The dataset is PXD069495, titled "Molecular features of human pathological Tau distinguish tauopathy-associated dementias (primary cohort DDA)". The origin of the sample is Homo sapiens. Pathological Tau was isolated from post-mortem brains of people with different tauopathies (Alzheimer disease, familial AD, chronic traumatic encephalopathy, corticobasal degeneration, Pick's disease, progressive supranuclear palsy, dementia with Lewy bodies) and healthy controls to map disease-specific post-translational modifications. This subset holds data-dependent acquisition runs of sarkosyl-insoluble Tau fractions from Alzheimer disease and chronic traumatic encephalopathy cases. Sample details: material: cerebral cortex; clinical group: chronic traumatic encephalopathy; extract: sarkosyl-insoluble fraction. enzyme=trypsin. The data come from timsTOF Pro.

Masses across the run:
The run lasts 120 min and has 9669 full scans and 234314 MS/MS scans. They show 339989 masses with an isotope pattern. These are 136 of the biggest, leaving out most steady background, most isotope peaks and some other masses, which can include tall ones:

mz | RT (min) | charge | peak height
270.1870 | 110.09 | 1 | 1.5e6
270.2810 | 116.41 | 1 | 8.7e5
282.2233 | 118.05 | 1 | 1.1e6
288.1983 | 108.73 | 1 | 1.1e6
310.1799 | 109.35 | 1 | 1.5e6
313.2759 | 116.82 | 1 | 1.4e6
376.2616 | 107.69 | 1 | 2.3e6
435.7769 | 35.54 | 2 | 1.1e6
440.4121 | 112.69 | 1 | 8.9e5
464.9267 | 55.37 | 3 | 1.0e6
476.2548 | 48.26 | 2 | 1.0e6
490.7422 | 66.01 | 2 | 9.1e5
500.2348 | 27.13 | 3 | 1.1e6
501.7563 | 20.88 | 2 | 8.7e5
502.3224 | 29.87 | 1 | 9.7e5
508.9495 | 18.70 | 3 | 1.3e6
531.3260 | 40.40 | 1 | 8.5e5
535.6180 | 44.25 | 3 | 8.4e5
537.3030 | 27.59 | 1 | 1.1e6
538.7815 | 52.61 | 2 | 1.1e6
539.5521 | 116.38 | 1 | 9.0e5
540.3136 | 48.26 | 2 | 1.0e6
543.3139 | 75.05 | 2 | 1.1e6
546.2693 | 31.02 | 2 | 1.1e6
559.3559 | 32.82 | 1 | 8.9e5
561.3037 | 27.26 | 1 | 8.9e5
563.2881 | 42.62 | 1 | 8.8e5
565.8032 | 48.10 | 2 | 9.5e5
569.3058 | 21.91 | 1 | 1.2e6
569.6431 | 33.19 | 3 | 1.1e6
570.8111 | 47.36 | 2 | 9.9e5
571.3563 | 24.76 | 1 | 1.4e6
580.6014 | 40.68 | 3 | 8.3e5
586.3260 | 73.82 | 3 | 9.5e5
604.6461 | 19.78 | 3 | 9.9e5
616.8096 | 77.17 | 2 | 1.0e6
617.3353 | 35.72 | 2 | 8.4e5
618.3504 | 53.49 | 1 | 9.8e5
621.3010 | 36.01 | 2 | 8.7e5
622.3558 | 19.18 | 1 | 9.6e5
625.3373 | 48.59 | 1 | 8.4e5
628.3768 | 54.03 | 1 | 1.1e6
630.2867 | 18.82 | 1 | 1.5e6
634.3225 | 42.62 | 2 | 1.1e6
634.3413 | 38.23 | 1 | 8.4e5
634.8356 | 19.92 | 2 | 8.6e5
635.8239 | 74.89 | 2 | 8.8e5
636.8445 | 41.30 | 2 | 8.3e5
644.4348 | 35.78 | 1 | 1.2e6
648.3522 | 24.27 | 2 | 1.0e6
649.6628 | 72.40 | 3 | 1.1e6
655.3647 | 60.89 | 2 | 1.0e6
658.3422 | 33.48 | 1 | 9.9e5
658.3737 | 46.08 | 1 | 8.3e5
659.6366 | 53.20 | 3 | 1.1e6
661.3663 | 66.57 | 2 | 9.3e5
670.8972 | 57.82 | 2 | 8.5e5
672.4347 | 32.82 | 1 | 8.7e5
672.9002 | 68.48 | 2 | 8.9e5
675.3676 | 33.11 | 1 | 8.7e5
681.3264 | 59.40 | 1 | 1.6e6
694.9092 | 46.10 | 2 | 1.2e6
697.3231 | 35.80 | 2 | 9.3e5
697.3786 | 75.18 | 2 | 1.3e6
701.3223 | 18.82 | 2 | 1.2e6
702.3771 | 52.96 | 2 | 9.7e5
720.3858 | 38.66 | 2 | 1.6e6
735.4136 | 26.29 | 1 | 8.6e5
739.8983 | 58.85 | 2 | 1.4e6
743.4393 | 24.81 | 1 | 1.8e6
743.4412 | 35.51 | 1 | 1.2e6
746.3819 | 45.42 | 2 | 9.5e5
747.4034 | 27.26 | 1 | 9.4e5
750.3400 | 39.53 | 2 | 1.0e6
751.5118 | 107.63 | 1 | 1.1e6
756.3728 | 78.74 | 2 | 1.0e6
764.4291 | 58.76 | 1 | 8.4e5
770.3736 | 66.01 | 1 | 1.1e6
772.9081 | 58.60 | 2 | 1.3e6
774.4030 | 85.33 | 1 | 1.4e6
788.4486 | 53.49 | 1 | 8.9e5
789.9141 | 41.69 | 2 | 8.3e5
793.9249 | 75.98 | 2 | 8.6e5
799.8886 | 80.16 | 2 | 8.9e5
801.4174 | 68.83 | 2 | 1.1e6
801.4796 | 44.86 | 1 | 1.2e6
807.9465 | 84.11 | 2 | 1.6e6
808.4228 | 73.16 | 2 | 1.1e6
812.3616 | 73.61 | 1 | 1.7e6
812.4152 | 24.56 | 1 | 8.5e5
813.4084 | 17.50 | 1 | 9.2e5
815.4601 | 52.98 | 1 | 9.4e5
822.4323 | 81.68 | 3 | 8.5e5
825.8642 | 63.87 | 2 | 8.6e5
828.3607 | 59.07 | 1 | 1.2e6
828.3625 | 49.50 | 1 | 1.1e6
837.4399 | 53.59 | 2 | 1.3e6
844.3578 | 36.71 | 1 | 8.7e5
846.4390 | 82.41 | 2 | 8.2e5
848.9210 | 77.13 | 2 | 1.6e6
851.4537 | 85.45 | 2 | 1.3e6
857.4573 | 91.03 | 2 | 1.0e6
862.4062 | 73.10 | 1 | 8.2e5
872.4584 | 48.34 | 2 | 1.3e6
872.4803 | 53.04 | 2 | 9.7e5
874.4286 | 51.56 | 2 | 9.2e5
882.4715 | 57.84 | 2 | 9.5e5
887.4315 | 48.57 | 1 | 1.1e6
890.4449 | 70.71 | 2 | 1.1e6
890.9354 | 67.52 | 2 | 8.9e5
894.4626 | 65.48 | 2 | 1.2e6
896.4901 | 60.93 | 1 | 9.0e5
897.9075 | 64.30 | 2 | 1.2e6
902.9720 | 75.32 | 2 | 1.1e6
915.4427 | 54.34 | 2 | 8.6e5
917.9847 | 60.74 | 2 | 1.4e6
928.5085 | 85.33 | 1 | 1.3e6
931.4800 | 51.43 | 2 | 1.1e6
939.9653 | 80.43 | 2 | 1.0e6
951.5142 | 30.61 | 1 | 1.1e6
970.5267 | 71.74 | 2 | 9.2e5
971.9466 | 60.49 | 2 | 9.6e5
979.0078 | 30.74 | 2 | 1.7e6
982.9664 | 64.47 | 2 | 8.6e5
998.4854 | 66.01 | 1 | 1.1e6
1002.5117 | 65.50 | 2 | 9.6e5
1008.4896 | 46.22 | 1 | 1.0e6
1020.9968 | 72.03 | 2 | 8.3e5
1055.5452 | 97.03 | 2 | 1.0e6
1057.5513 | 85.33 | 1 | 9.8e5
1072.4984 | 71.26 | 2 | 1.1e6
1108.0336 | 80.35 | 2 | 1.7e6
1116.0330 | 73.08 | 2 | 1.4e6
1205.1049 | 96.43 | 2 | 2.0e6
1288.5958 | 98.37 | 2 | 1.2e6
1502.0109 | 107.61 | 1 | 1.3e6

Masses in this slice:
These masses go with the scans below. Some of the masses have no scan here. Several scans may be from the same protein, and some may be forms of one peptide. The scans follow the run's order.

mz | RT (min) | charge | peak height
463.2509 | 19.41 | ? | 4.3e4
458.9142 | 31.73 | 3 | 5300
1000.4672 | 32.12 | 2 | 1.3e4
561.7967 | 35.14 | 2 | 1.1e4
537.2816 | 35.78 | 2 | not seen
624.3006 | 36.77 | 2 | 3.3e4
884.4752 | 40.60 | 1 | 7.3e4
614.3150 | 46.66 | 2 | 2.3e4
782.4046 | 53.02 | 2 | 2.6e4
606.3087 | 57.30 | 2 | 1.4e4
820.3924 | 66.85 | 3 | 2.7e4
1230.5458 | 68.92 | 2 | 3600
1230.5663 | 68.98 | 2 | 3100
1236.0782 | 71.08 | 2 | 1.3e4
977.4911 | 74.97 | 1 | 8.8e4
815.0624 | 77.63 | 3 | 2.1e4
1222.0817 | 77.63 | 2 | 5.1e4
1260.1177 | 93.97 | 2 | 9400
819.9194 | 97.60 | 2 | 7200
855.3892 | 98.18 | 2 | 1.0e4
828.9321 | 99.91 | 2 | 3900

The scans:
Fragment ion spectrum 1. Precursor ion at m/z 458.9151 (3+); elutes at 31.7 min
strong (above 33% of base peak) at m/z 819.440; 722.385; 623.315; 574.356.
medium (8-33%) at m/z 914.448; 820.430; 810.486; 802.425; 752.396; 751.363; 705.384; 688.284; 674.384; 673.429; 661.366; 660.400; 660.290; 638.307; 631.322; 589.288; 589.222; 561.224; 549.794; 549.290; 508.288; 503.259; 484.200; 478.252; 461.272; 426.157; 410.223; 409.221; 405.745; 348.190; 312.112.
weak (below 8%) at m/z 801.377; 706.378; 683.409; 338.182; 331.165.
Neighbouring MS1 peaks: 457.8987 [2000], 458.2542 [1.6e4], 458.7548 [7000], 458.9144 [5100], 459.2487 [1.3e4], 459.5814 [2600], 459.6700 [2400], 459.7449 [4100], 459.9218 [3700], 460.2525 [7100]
Marked peaks: [(348.190, "y3 +NSK"), (461.272, "y4 +L"), (574.356, "y5 +L"), (673.429, "y6 +V"), (810.486, "y7 +H"), (405.745, "y7++"), (549.794, "y9++ +NC(pam)"), (631.322, "y10++ +Y"), (801.377, "b6"), (914.448, "b7 +L"), (331.165, "y3-NH3"), (426.157, "internal-NC(pam)H"), (589.222, "internal-YNC(pam)H")]
Peptide: IYNC(pam)HVLLNSK (confident, 99%)
From: Deaminated glutathione amidase (NIT1, Q86X76)
Further peaks fit a co-eluting peptide: VPVDVAYR [z=2] - y2 338.182, y3 409.221, y4 508.288, y5 623.315, y6 722.385, y7 819.440

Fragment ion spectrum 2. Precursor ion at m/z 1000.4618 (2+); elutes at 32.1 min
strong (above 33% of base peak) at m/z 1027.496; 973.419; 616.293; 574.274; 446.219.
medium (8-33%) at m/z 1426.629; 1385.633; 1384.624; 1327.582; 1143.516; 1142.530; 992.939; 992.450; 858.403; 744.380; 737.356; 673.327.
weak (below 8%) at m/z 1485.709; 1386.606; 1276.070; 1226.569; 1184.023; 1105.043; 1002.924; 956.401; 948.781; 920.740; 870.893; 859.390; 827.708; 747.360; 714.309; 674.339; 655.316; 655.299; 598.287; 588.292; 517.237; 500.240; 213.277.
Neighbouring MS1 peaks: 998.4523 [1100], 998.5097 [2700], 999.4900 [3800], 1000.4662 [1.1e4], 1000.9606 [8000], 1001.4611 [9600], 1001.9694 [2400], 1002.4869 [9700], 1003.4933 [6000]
Marked peaks: [(446.219, "y3 +PC(pam)R"), (574.274, "y4 +Q"), (744.380, "y6 +AV"), (1027.496, "y9 +PGE"), (1142.530, "y10 +D"), (1384.624, "y13 +GGQ"), (870.893, "y16++ +QEV"), (616.293, "b6"), (673.327, "b7 +G"), (858.403, "b9 +GQ"), (973.419, "b10 +D"), (1327.582, "b14"), (1426.629, "b15 +V"), (598.287, "b6-H2O"), (655.299, "b7-H2O"), (956.401, "b10-NH3"), (1385.633, "y13 13C")]
Peptide: TGTQEVGGQDPGEAVQPC(pam)R (confident, 99%)
From: Opioid growth factor receptor (OGFR, Q9NZT2)

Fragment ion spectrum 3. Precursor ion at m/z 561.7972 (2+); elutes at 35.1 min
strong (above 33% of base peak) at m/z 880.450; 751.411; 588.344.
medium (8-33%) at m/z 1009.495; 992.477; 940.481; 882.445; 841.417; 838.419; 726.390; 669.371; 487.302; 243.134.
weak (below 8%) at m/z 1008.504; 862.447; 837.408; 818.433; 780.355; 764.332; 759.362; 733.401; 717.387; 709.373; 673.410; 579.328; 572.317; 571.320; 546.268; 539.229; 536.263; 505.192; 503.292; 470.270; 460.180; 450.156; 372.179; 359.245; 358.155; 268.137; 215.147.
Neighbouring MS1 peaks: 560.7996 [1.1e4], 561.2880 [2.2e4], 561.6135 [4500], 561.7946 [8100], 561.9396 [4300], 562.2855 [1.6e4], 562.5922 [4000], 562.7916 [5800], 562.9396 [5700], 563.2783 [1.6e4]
Marked peaks: [(359.245, "y3 +LAR"), (487.302, "y4 +Q"), (588.344, "y5 +T"), (751.411, "y6 +Y"), (880.450, "y7 +E"), (1009.495, "y8 +E"), (243.134, "b2 +LE"), (372.179, "b3 +E"), (764.332, "b6 +YTQ"), (470.270, "y4-NH3"), (571.320, "y5-NH3"), (733.401, "y6-H2O"), (862.447, "y7-H2O"), (992.477, "y8-NH3")]
Peptide: LEEYTQLAR (confident, 99%)
From: Deaminated glutathione amidase (NIT1, Q86X76)

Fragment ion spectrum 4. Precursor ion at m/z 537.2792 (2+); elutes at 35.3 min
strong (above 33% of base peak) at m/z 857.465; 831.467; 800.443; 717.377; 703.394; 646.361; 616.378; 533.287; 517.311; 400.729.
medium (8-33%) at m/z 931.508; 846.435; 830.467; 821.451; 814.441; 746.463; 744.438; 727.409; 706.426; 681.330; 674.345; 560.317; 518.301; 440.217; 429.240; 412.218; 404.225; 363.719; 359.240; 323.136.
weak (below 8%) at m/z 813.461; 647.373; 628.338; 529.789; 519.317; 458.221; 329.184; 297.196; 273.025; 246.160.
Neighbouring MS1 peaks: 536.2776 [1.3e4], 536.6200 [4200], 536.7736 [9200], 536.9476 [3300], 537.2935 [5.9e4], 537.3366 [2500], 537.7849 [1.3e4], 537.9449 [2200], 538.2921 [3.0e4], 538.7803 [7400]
Marked peaks: [(246.160, "y2 +AR"), (359.240, "y3 +L"), (533.287, "y4 +C(pam)"), (646.361, "y5 +L"), (703.394, "y6 +G"), (800.443, "y7 +P"), (400.729, "y7++"), (857.465, "y8 +G"), (429.240, "y8++")]
Peptide: SEGPGLC(pam)LAR (confident, 99%)
From: Deaminated glutathione amidase (NIT1, Q86X76)

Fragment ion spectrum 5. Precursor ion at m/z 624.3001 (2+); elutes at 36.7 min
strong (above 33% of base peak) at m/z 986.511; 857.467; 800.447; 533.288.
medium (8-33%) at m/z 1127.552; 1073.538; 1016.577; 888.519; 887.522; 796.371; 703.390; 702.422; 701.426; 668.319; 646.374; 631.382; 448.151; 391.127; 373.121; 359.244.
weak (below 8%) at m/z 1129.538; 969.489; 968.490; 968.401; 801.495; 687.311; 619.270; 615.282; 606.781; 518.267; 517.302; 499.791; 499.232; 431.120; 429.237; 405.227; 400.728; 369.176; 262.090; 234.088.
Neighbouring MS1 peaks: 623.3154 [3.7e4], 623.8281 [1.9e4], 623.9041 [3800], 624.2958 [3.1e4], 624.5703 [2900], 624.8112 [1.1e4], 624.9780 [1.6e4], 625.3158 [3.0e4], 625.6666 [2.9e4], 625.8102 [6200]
Relative to scan 4, the neutral mass is about 174.04 Da heavier. Shared peaks include that scan's y3, y4, y5, y6, y7, y7++, y8 and y8++.
Marked peaks: [(359.244, "y3 +LAR"), (533.288, "y4 +C(pam)"), (646.374, "y5 +L"), (703.390, "y6 +G"), (800.447, "y7 +P"), (400.728, "y7++"), (857.467, "y8 +G"), (429.237, "y8++"), (986.511, "y9 +E"), (1073.538, "y10 +S"), (262.090, "b2 +C(pam)S"), (391.127, "b3 +E"), (448.151, "b4 +G"), (968.490, "y9-H2O"), (969.489, "y9-NH3"), (373.121, "b3-H2O"), (234.088, "a2")]
Peptide: C(pam)SEGPGLC(pam)LAR (confident, 99%)
From: Deaminated glutathione amidase (NIT1, Q86X76)

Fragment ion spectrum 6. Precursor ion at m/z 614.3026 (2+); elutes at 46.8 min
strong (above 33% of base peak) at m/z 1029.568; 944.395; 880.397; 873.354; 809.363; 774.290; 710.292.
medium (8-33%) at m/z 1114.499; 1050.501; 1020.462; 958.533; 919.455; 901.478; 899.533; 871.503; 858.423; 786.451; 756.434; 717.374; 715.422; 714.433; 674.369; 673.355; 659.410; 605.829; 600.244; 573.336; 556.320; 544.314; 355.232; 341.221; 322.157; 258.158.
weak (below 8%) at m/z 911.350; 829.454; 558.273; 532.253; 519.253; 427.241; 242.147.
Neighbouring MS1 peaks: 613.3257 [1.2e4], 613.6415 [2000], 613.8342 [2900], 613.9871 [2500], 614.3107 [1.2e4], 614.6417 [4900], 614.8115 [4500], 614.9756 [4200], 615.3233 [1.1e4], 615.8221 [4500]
Marked peaks: [(322.157, "y2 +M(ox)R"), (600.244, "y4 +YD"), (774.290, "y5 +C(pam)"), (873.354, "y6 +V"), (944.395, "y7 +A"), (1114.499, "y9 +GL"), (355.232, "b4"), (258.158, "y2-CH4SO"), (710.292, "y5-CH4SO"), (809.363, "y6-CH4SO"), (880.397, "y7-CH4SO"), (1050.501, "y9-CH4SO"), (242.147, "internal-GLA")]
Peptide: IGLAVC(pam)YDM(ox)R (confident, 99%)
From: Deaminated glutathione amidase (NIT1, Q86X76)

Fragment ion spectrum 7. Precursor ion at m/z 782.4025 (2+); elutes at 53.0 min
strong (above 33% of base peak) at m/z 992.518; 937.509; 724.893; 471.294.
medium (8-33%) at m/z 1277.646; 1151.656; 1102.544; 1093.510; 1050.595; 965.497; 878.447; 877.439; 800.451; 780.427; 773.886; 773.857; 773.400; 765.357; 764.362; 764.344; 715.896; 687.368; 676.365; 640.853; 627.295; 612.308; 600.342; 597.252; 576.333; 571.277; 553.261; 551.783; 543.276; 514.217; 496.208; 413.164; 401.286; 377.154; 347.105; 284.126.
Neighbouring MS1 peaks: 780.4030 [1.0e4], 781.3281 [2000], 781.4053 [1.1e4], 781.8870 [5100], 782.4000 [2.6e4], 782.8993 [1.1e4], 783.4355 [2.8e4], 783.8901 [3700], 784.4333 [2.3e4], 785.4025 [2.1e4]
Marked peaks: [(471.294, "y5"), (600.342, "y6 +E"), (687.368, "y7 +S"), (800.451, "y8 +L"), (937.509, "y9 +H"), (1050.595, "y10 +L"), (1151.656, "y11 +T"), (576.333, "y11++"), (640.853, "y12++ +E"), (676.365, "y13++ +A"), (724.893, "y14++ +P"), (284.126, "b3 +DPA"), (413.164, "b4 +E"), (514.217, "b5 +T"), (627.295, "b6 +L"), (764.362, "b7 +H"), (877.439, "b8 +L"), (1093.510, "b10 +SE"), (715.896, "y14-H2O++"), (496.208, "b5-H2O"), (773.400, "precursor-H2O++"), (773.886, "precursor-NH3++")]
Peptide: DPAETLHLSEPLGGK (confident, 99%)
From: Deaminated glutathione amidase (NIT1, Q86X76)

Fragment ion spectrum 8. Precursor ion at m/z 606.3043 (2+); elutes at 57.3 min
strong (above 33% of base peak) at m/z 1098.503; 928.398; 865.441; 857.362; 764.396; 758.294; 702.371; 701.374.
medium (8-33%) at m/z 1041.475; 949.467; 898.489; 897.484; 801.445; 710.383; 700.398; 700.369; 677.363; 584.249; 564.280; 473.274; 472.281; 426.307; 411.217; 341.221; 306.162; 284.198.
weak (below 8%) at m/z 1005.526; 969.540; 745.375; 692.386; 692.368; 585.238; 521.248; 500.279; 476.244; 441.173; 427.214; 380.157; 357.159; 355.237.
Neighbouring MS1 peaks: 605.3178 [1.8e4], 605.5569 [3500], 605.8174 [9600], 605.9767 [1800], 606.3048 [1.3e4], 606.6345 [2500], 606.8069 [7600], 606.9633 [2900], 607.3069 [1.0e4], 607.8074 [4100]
Compared with scan 6, the neutral mass is about 16.00 Da lighter. The peaks in common include scan 6's b4. Shifted by that mass: scan 6's y2 to 306.162, y4 to 584.249, y5 to 758.294, y6 to 857.362, y7 to 928.398.
Marked peaks: [(306.162, "y2 +MR"), (584.249, "y4 +YD"), (758.294, "y5 +C(pam)"), (857.362, "y6 +V"), (928.398, "y7 +A"), (1041.475, "y8 +L"), (521.248, "y8++"), (1098.503, "y9 +G"), (284.198, "b3 +IGL"), (355.237, "b4 +A")]
Peptide: IGLAVC(pam)YDMR (confident, 99%)
From: Deaminated glutathione amidase (NIT1, Q86X76)

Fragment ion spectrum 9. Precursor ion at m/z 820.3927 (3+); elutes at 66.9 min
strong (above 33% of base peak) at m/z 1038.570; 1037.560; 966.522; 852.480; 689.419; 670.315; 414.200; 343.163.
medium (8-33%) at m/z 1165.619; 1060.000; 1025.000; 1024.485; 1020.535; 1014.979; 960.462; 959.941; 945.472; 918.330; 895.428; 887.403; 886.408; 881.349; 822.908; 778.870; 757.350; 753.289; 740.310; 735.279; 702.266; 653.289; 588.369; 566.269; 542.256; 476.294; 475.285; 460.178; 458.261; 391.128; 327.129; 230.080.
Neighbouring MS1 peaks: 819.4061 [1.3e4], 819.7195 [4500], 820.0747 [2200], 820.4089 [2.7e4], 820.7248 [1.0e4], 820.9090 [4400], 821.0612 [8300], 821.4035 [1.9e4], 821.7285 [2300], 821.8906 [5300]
Marked peaks: [(475.285, "y4"), (588.369, "y5 +I"), (689.419, "y6 +T"), (852.480, "y7 +Y"), (966.522, "y8 +N"), (1037.560, "y9 +A"), (1165.619, "y10 +Q"), (895.428, "y15++"), (230.080, "b2 +DN"), (343.163, "b3 +L"), (414.200, "b4 +A"), (542.256, "b5 +Q"), (670.315, "b6 +Q"), (757.350, "b7 +S"), (458.261, "y4-NH3"), (1020.535, "y9-NH3"), (1014.979, "y17-NH3++"), (653.289, "b6-NH3"), (740.310, "b7-NH3"), (886.408, "b8-H2O"), (391.128, "internal-NM(ox)E"), (1038.570, "y9 13C")]
Peptide: DNLAQQSFNM(ox)EQANYTIQSLK (confident, 99%)
From: Charged multivesicular body protein 5 (CHMP5, Q9NZZ3)

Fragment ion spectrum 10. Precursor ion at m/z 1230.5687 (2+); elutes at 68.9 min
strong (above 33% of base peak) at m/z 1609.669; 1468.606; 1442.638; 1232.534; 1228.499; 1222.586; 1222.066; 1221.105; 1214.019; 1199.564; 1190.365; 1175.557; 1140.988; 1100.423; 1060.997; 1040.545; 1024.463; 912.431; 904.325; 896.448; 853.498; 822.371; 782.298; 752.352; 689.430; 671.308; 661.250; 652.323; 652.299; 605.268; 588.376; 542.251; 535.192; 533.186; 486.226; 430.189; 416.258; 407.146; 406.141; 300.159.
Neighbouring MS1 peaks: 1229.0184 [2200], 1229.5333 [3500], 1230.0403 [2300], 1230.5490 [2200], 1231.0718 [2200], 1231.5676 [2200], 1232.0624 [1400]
Marked peaks: [(588.376, "y5"), (689.430, "y6 +T"), (542.251, "b5"), (652.299, "b6-H2O"), (1222.066, "precursor-NH3++")]
Peptide: DNLAQQSFN(deam)M(ox)EQANYTIQSLK (unlikely, 10%); alternatively DNLAQQ(deam)SFNM(ox)EQANYTIQSLK (unlikely, 10%); alternatively DN(deam)LAQQSFNM(ox)EQANYTIQSLK (unlikely, 5%); alternatively DNLAQQSFNM(ox)EQAN(deam)YTIQSLK (unlikely, 5%)
From: Charged multivesicular body protein 5 (CHMP5, Q9NZZ3), if the peptide is right

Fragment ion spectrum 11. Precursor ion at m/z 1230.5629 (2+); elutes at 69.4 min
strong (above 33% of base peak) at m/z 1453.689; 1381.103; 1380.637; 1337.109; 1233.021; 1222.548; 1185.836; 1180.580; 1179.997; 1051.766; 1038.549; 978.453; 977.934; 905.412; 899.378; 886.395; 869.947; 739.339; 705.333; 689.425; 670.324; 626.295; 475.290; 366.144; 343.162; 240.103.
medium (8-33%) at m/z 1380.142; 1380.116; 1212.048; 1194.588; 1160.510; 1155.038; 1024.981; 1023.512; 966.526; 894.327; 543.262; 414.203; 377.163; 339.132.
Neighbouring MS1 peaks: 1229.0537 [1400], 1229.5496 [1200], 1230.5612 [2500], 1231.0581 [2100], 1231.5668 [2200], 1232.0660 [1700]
Marked peaks: [(475.290, "y4"), (689.425, "y6 +TI"), (966.526, "y8 +NY"), (343.162, "b3 +DNL"), (414.203, "b4 +A"), (670.324, "b6 +QQ"), (739.339, "b7-H2O"), (886.395, "b8-H2O")]
Peptide: DNLAQQSFN(deam)M(ox)EQANYTIQSLK (unlikely, 25%); alternatively DNLAQQSFNM(ox)EQAN(deam)YTIQSLK (unlikely, 20%); alternatively DNLAQQSFNM(ox)EQANYTIQSLK via the M+1 peak (unlikely, 10%); alternatively DNLAQQSFNM(ox)EQ(deam)ANYTIQSLK (unlikely, 5%)
From: Charged multivesicular body protein 5 (CHMP5, Q9NZZ3), if the peptide is right

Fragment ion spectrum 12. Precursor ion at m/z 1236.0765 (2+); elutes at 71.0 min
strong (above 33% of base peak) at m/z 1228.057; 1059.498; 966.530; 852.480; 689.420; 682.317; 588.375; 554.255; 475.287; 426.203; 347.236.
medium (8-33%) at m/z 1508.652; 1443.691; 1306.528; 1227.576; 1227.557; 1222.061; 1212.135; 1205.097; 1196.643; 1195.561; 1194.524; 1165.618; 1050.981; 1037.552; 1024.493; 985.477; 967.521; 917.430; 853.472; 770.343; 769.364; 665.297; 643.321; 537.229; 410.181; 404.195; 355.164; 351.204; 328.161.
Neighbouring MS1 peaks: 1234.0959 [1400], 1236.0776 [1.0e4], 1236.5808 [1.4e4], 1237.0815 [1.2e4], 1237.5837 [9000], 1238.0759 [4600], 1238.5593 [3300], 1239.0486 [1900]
Marked peaks: none made
Peptide: no peptide assigned

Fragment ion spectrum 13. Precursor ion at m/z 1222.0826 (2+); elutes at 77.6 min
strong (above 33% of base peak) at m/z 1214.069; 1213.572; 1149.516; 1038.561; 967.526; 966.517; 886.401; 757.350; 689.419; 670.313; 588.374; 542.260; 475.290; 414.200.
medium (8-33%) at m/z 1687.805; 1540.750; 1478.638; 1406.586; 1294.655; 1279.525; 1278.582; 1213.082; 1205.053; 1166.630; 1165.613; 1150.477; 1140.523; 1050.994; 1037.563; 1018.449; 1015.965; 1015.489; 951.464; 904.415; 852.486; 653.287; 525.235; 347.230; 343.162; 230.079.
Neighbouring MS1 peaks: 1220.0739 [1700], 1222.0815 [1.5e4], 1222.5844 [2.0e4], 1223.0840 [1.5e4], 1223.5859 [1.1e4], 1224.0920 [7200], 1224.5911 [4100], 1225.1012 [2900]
Against scan 9, this peptide measures about 16.01 Da lighter. The peaks in common include scan 9's b7, y4, y5, y6, y7, y8, y9 and y10.
Marked peaks: [(347.230, "y3 +SLK"), (475.290, "y4 +Q"), (588.374, "y5 +I"), (689.419, "y6 +T"), (852.486, "y7 +Y"), (966.517, "y8 +N"), (1037.563, "y9 +A"), (1165.613, "y10 +Q"), (1294.655, "y11 +E"), (951.464, "y16++"), (1015.489, "y17++ +Q"), (1050.994, "y18++ +A"), (230.079, "b2 +DN"), (343.162, "b3 +L"), (414.200, "b4 +A"), (542.260, "b5 +Q"), (670.313, "b6 +Q"), (757.350, "b7 +S"), (904.415, "b8 +F"), (1018.449, "b9 +N"), (1149.516, "b10 +M"), (1406.586, "b12 +EQ"), (525.235, "b5-NH3"), (653.287, "b6-NH3"), (886.401, "b8-H2O"), (1213.082, "precursor-H2O++"), (1213.572, "precursor-NH3++"), (1214.069, "precursor-NH3++ 13C")]
Peptide: DNLAQQSFNMEQANYTIQSLK (confident, 99%)
From: Charged multivesicular body protein 5 (CHMP5, Q9NZZ3)

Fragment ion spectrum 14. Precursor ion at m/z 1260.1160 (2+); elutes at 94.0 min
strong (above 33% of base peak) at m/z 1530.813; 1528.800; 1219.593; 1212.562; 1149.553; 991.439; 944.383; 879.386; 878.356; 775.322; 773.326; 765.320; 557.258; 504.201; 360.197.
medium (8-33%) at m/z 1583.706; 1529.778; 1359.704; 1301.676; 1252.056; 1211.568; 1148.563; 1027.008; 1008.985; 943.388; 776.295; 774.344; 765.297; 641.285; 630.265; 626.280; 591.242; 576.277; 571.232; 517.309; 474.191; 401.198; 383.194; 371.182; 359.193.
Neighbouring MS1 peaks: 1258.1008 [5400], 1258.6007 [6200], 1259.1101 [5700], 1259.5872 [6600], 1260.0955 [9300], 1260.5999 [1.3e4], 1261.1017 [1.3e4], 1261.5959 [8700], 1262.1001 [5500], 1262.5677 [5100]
Marked peaks: [(359.193, "y3 +PDK"), (1148.563, "y10"), (1219.593, "y11 +A"), (1528.800, "y14 +PLV"), (401.198, "b4"), (878.356, "b8"), (991.439, "b9 +L"), (383.194, "b4-H2O"), (557.258, "b6-H2O")]
Peptide: (ac)-AISSSSC(pam)ELPLVAVC(pam)QVTSTPDK (probable, 90%)
From: Deaminated glutathione amidase (NIT1, Q86X76)

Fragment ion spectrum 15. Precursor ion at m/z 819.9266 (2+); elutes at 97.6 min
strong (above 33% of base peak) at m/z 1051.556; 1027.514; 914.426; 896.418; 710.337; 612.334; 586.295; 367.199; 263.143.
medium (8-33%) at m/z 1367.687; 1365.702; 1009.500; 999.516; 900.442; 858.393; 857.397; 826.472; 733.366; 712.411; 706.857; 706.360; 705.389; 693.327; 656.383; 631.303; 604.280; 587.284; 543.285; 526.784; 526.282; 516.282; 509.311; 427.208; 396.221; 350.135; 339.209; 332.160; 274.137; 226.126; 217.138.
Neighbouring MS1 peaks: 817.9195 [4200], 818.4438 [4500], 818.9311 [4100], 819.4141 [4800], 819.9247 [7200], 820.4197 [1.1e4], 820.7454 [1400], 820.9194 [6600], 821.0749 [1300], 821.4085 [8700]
Marked peaks: [(274.137, "y3 +PAS"), (612.334, "y6 +PQI"), (367.199, "b4"), (710.337, "b7 +VDE"), (857.397, "b8 +F"), (914.426, "b9 +G"), (1027.514, "b10 +L"), (1365.702, "b13 +PQI"), (896.418, "b9-H2O"), (1009.500, "b10-H2O"), (999.516, "a10"), (396.221, "internal-GLPQ"), (858.393, "b8 13C")]
Peptide: D(-h2o)GVLVDEFGLPQIPAS (unlikely, 35%)
From: Charged multivesicular body protein 5 (CHMP5, Q9NZZ3), if the peptide is right

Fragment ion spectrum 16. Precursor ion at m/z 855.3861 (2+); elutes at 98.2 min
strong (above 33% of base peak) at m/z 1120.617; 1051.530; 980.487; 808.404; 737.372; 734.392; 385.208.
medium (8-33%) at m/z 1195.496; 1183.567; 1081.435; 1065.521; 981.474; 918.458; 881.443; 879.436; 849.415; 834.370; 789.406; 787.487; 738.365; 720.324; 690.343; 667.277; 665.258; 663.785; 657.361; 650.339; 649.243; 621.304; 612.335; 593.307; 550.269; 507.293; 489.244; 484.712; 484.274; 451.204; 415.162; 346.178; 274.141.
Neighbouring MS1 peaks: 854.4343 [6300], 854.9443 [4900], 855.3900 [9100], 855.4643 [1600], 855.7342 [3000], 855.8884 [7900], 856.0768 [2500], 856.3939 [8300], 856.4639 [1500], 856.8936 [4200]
Marked peaks: [(274.141, "y3 +PAS"), (612.335, "y6 +PQI"), (385.208, "b4"), (484.274, "b5 +V"), (1195.496, "b11")]
Peptide: DGVLVDEFGLPQIPAS with an iron(III) ion in place of three protons (+52.911 Da) (unlocalised) (possible, 40%)
From: Charged multivesicular body protein 5 (CHMP5, Q9NZZ3), if the peptide is right

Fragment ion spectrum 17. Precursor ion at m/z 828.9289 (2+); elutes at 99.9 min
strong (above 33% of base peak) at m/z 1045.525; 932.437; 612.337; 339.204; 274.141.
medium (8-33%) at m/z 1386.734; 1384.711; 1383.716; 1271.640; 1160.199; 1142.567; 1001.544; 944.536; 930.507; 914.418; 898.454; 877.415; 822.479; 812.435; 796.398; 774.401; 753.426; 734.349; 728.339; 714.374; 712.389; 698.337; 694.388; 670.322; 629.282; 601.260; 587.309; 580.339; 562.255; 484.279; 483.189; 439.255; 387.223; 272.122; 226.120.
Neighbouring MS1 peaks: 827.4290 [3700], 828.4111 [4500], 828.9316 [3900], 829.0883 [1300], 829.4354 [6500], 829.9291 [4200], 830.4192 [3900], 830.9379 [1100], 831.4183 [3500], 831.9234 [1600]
Marked peaks: [(274.141, "y3 +PAS"), (387.223, "y4 +I"), (612.337, "y6 +PQ"), (272.122, "b3 +DGV"), (484.279, "b5 +LV"), (728.339, "b7 +DE"), (932.437, "b9 +FG"), (1045.525, "b10 +L"), (1142.567, "b11 +P"), (1383.716, "b13 +QI"), (914.418, "b9-H2O"), (226.120, "internal-PQ"), (339.204, "internal-LPQ"), (1384.711, "b13 13C")]
Peptide: DGVLVDEFGLPQIPAS (confident, 99%)
From: Charged multivesicular body protein 5 (CHMP5, Q9NZZ3)

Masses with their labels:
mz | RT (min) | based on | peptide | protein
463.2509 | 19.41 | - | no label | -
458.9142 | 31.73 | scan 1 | IYNC(pam)HVLLNSK | NIT1
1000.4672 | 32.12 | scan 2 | TGTQEVGGQDPGEAVQPC(pam)R | OGFR
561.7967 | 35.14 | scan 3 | LEEYTQLAR | NIT1
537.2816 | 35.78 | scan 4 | SEGPGLC(pam)LAR | NIT1
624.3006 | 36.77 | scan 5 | C(pam)SEGPGLC(pam)LAR | NIT1
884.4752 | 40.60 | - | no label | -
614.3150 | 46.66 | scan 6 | IGLAVC(pam)YDM(ox)R | NIT1
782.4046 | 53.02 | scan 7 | DPAETLHLSEPLGGK | NIT1
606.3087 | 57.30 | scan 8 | IGLAVC(pam)YDMR | NIT1
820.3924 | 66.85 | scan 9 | DNLAQQSFNM(ox)EQANYTIQSLK | CHMP5
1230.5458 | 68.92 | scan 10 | DNLAQQSFN(deam)M(ox)EQANYTIQSLK (only a guess) | CHMP5, if the peptide is right
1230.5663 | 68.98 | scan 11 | DNLAQQSFN(deam)M(ox)EQANYTIQSLK (only a guess) | CHMP5, if the peptide is right
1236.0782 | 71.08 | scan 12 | no label | -
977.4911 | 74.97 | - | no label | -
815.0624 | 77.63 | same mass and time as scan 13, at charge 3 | DNLAQQSFNMEQANYTIQSLK | CHMP5
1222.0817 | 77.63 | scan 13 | DNLAQQSFNMEQANYTIQSLK | CHMP5
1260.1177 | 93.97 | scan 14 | (ac)-AISSSSC(pam)ELPLVAVC(pam)QVTSTPDK | NIT1
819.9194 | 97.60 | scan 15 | D(-h2o)GVLVDEFGLPQIPAS (only a guess) | CHMP5, if the peptide is right
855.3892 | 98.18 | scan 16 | DGVLVDEFGLPQIPAS with an iron(III) ion in place of three protons (+52.911 Da); the site is not settled (only a guess) | CHMP5, if the peptide is right
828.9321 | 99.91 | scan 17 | DGVLVDEFGLPQIPAS | CHMP5

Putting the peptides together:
- Scans 1, 3, 4, 5, 6, 7, 8 and 14: 7 peptides of Deaminated glutathione amidase (NIT1, Q86X76). These scans cover residues 38-60, 94-108, 110-118, 142-152, 198-207 and 285-295 of its 327 residues.
- Scans 9, 13 and 17: 2 peptides of Charged multivesicular body protein 5 (CHMP5, Q9NZZ3). These scans cover residues 80-100 and 204-219 of its 219 residues. Scans 10, 11, 15 and 16 may belong here too.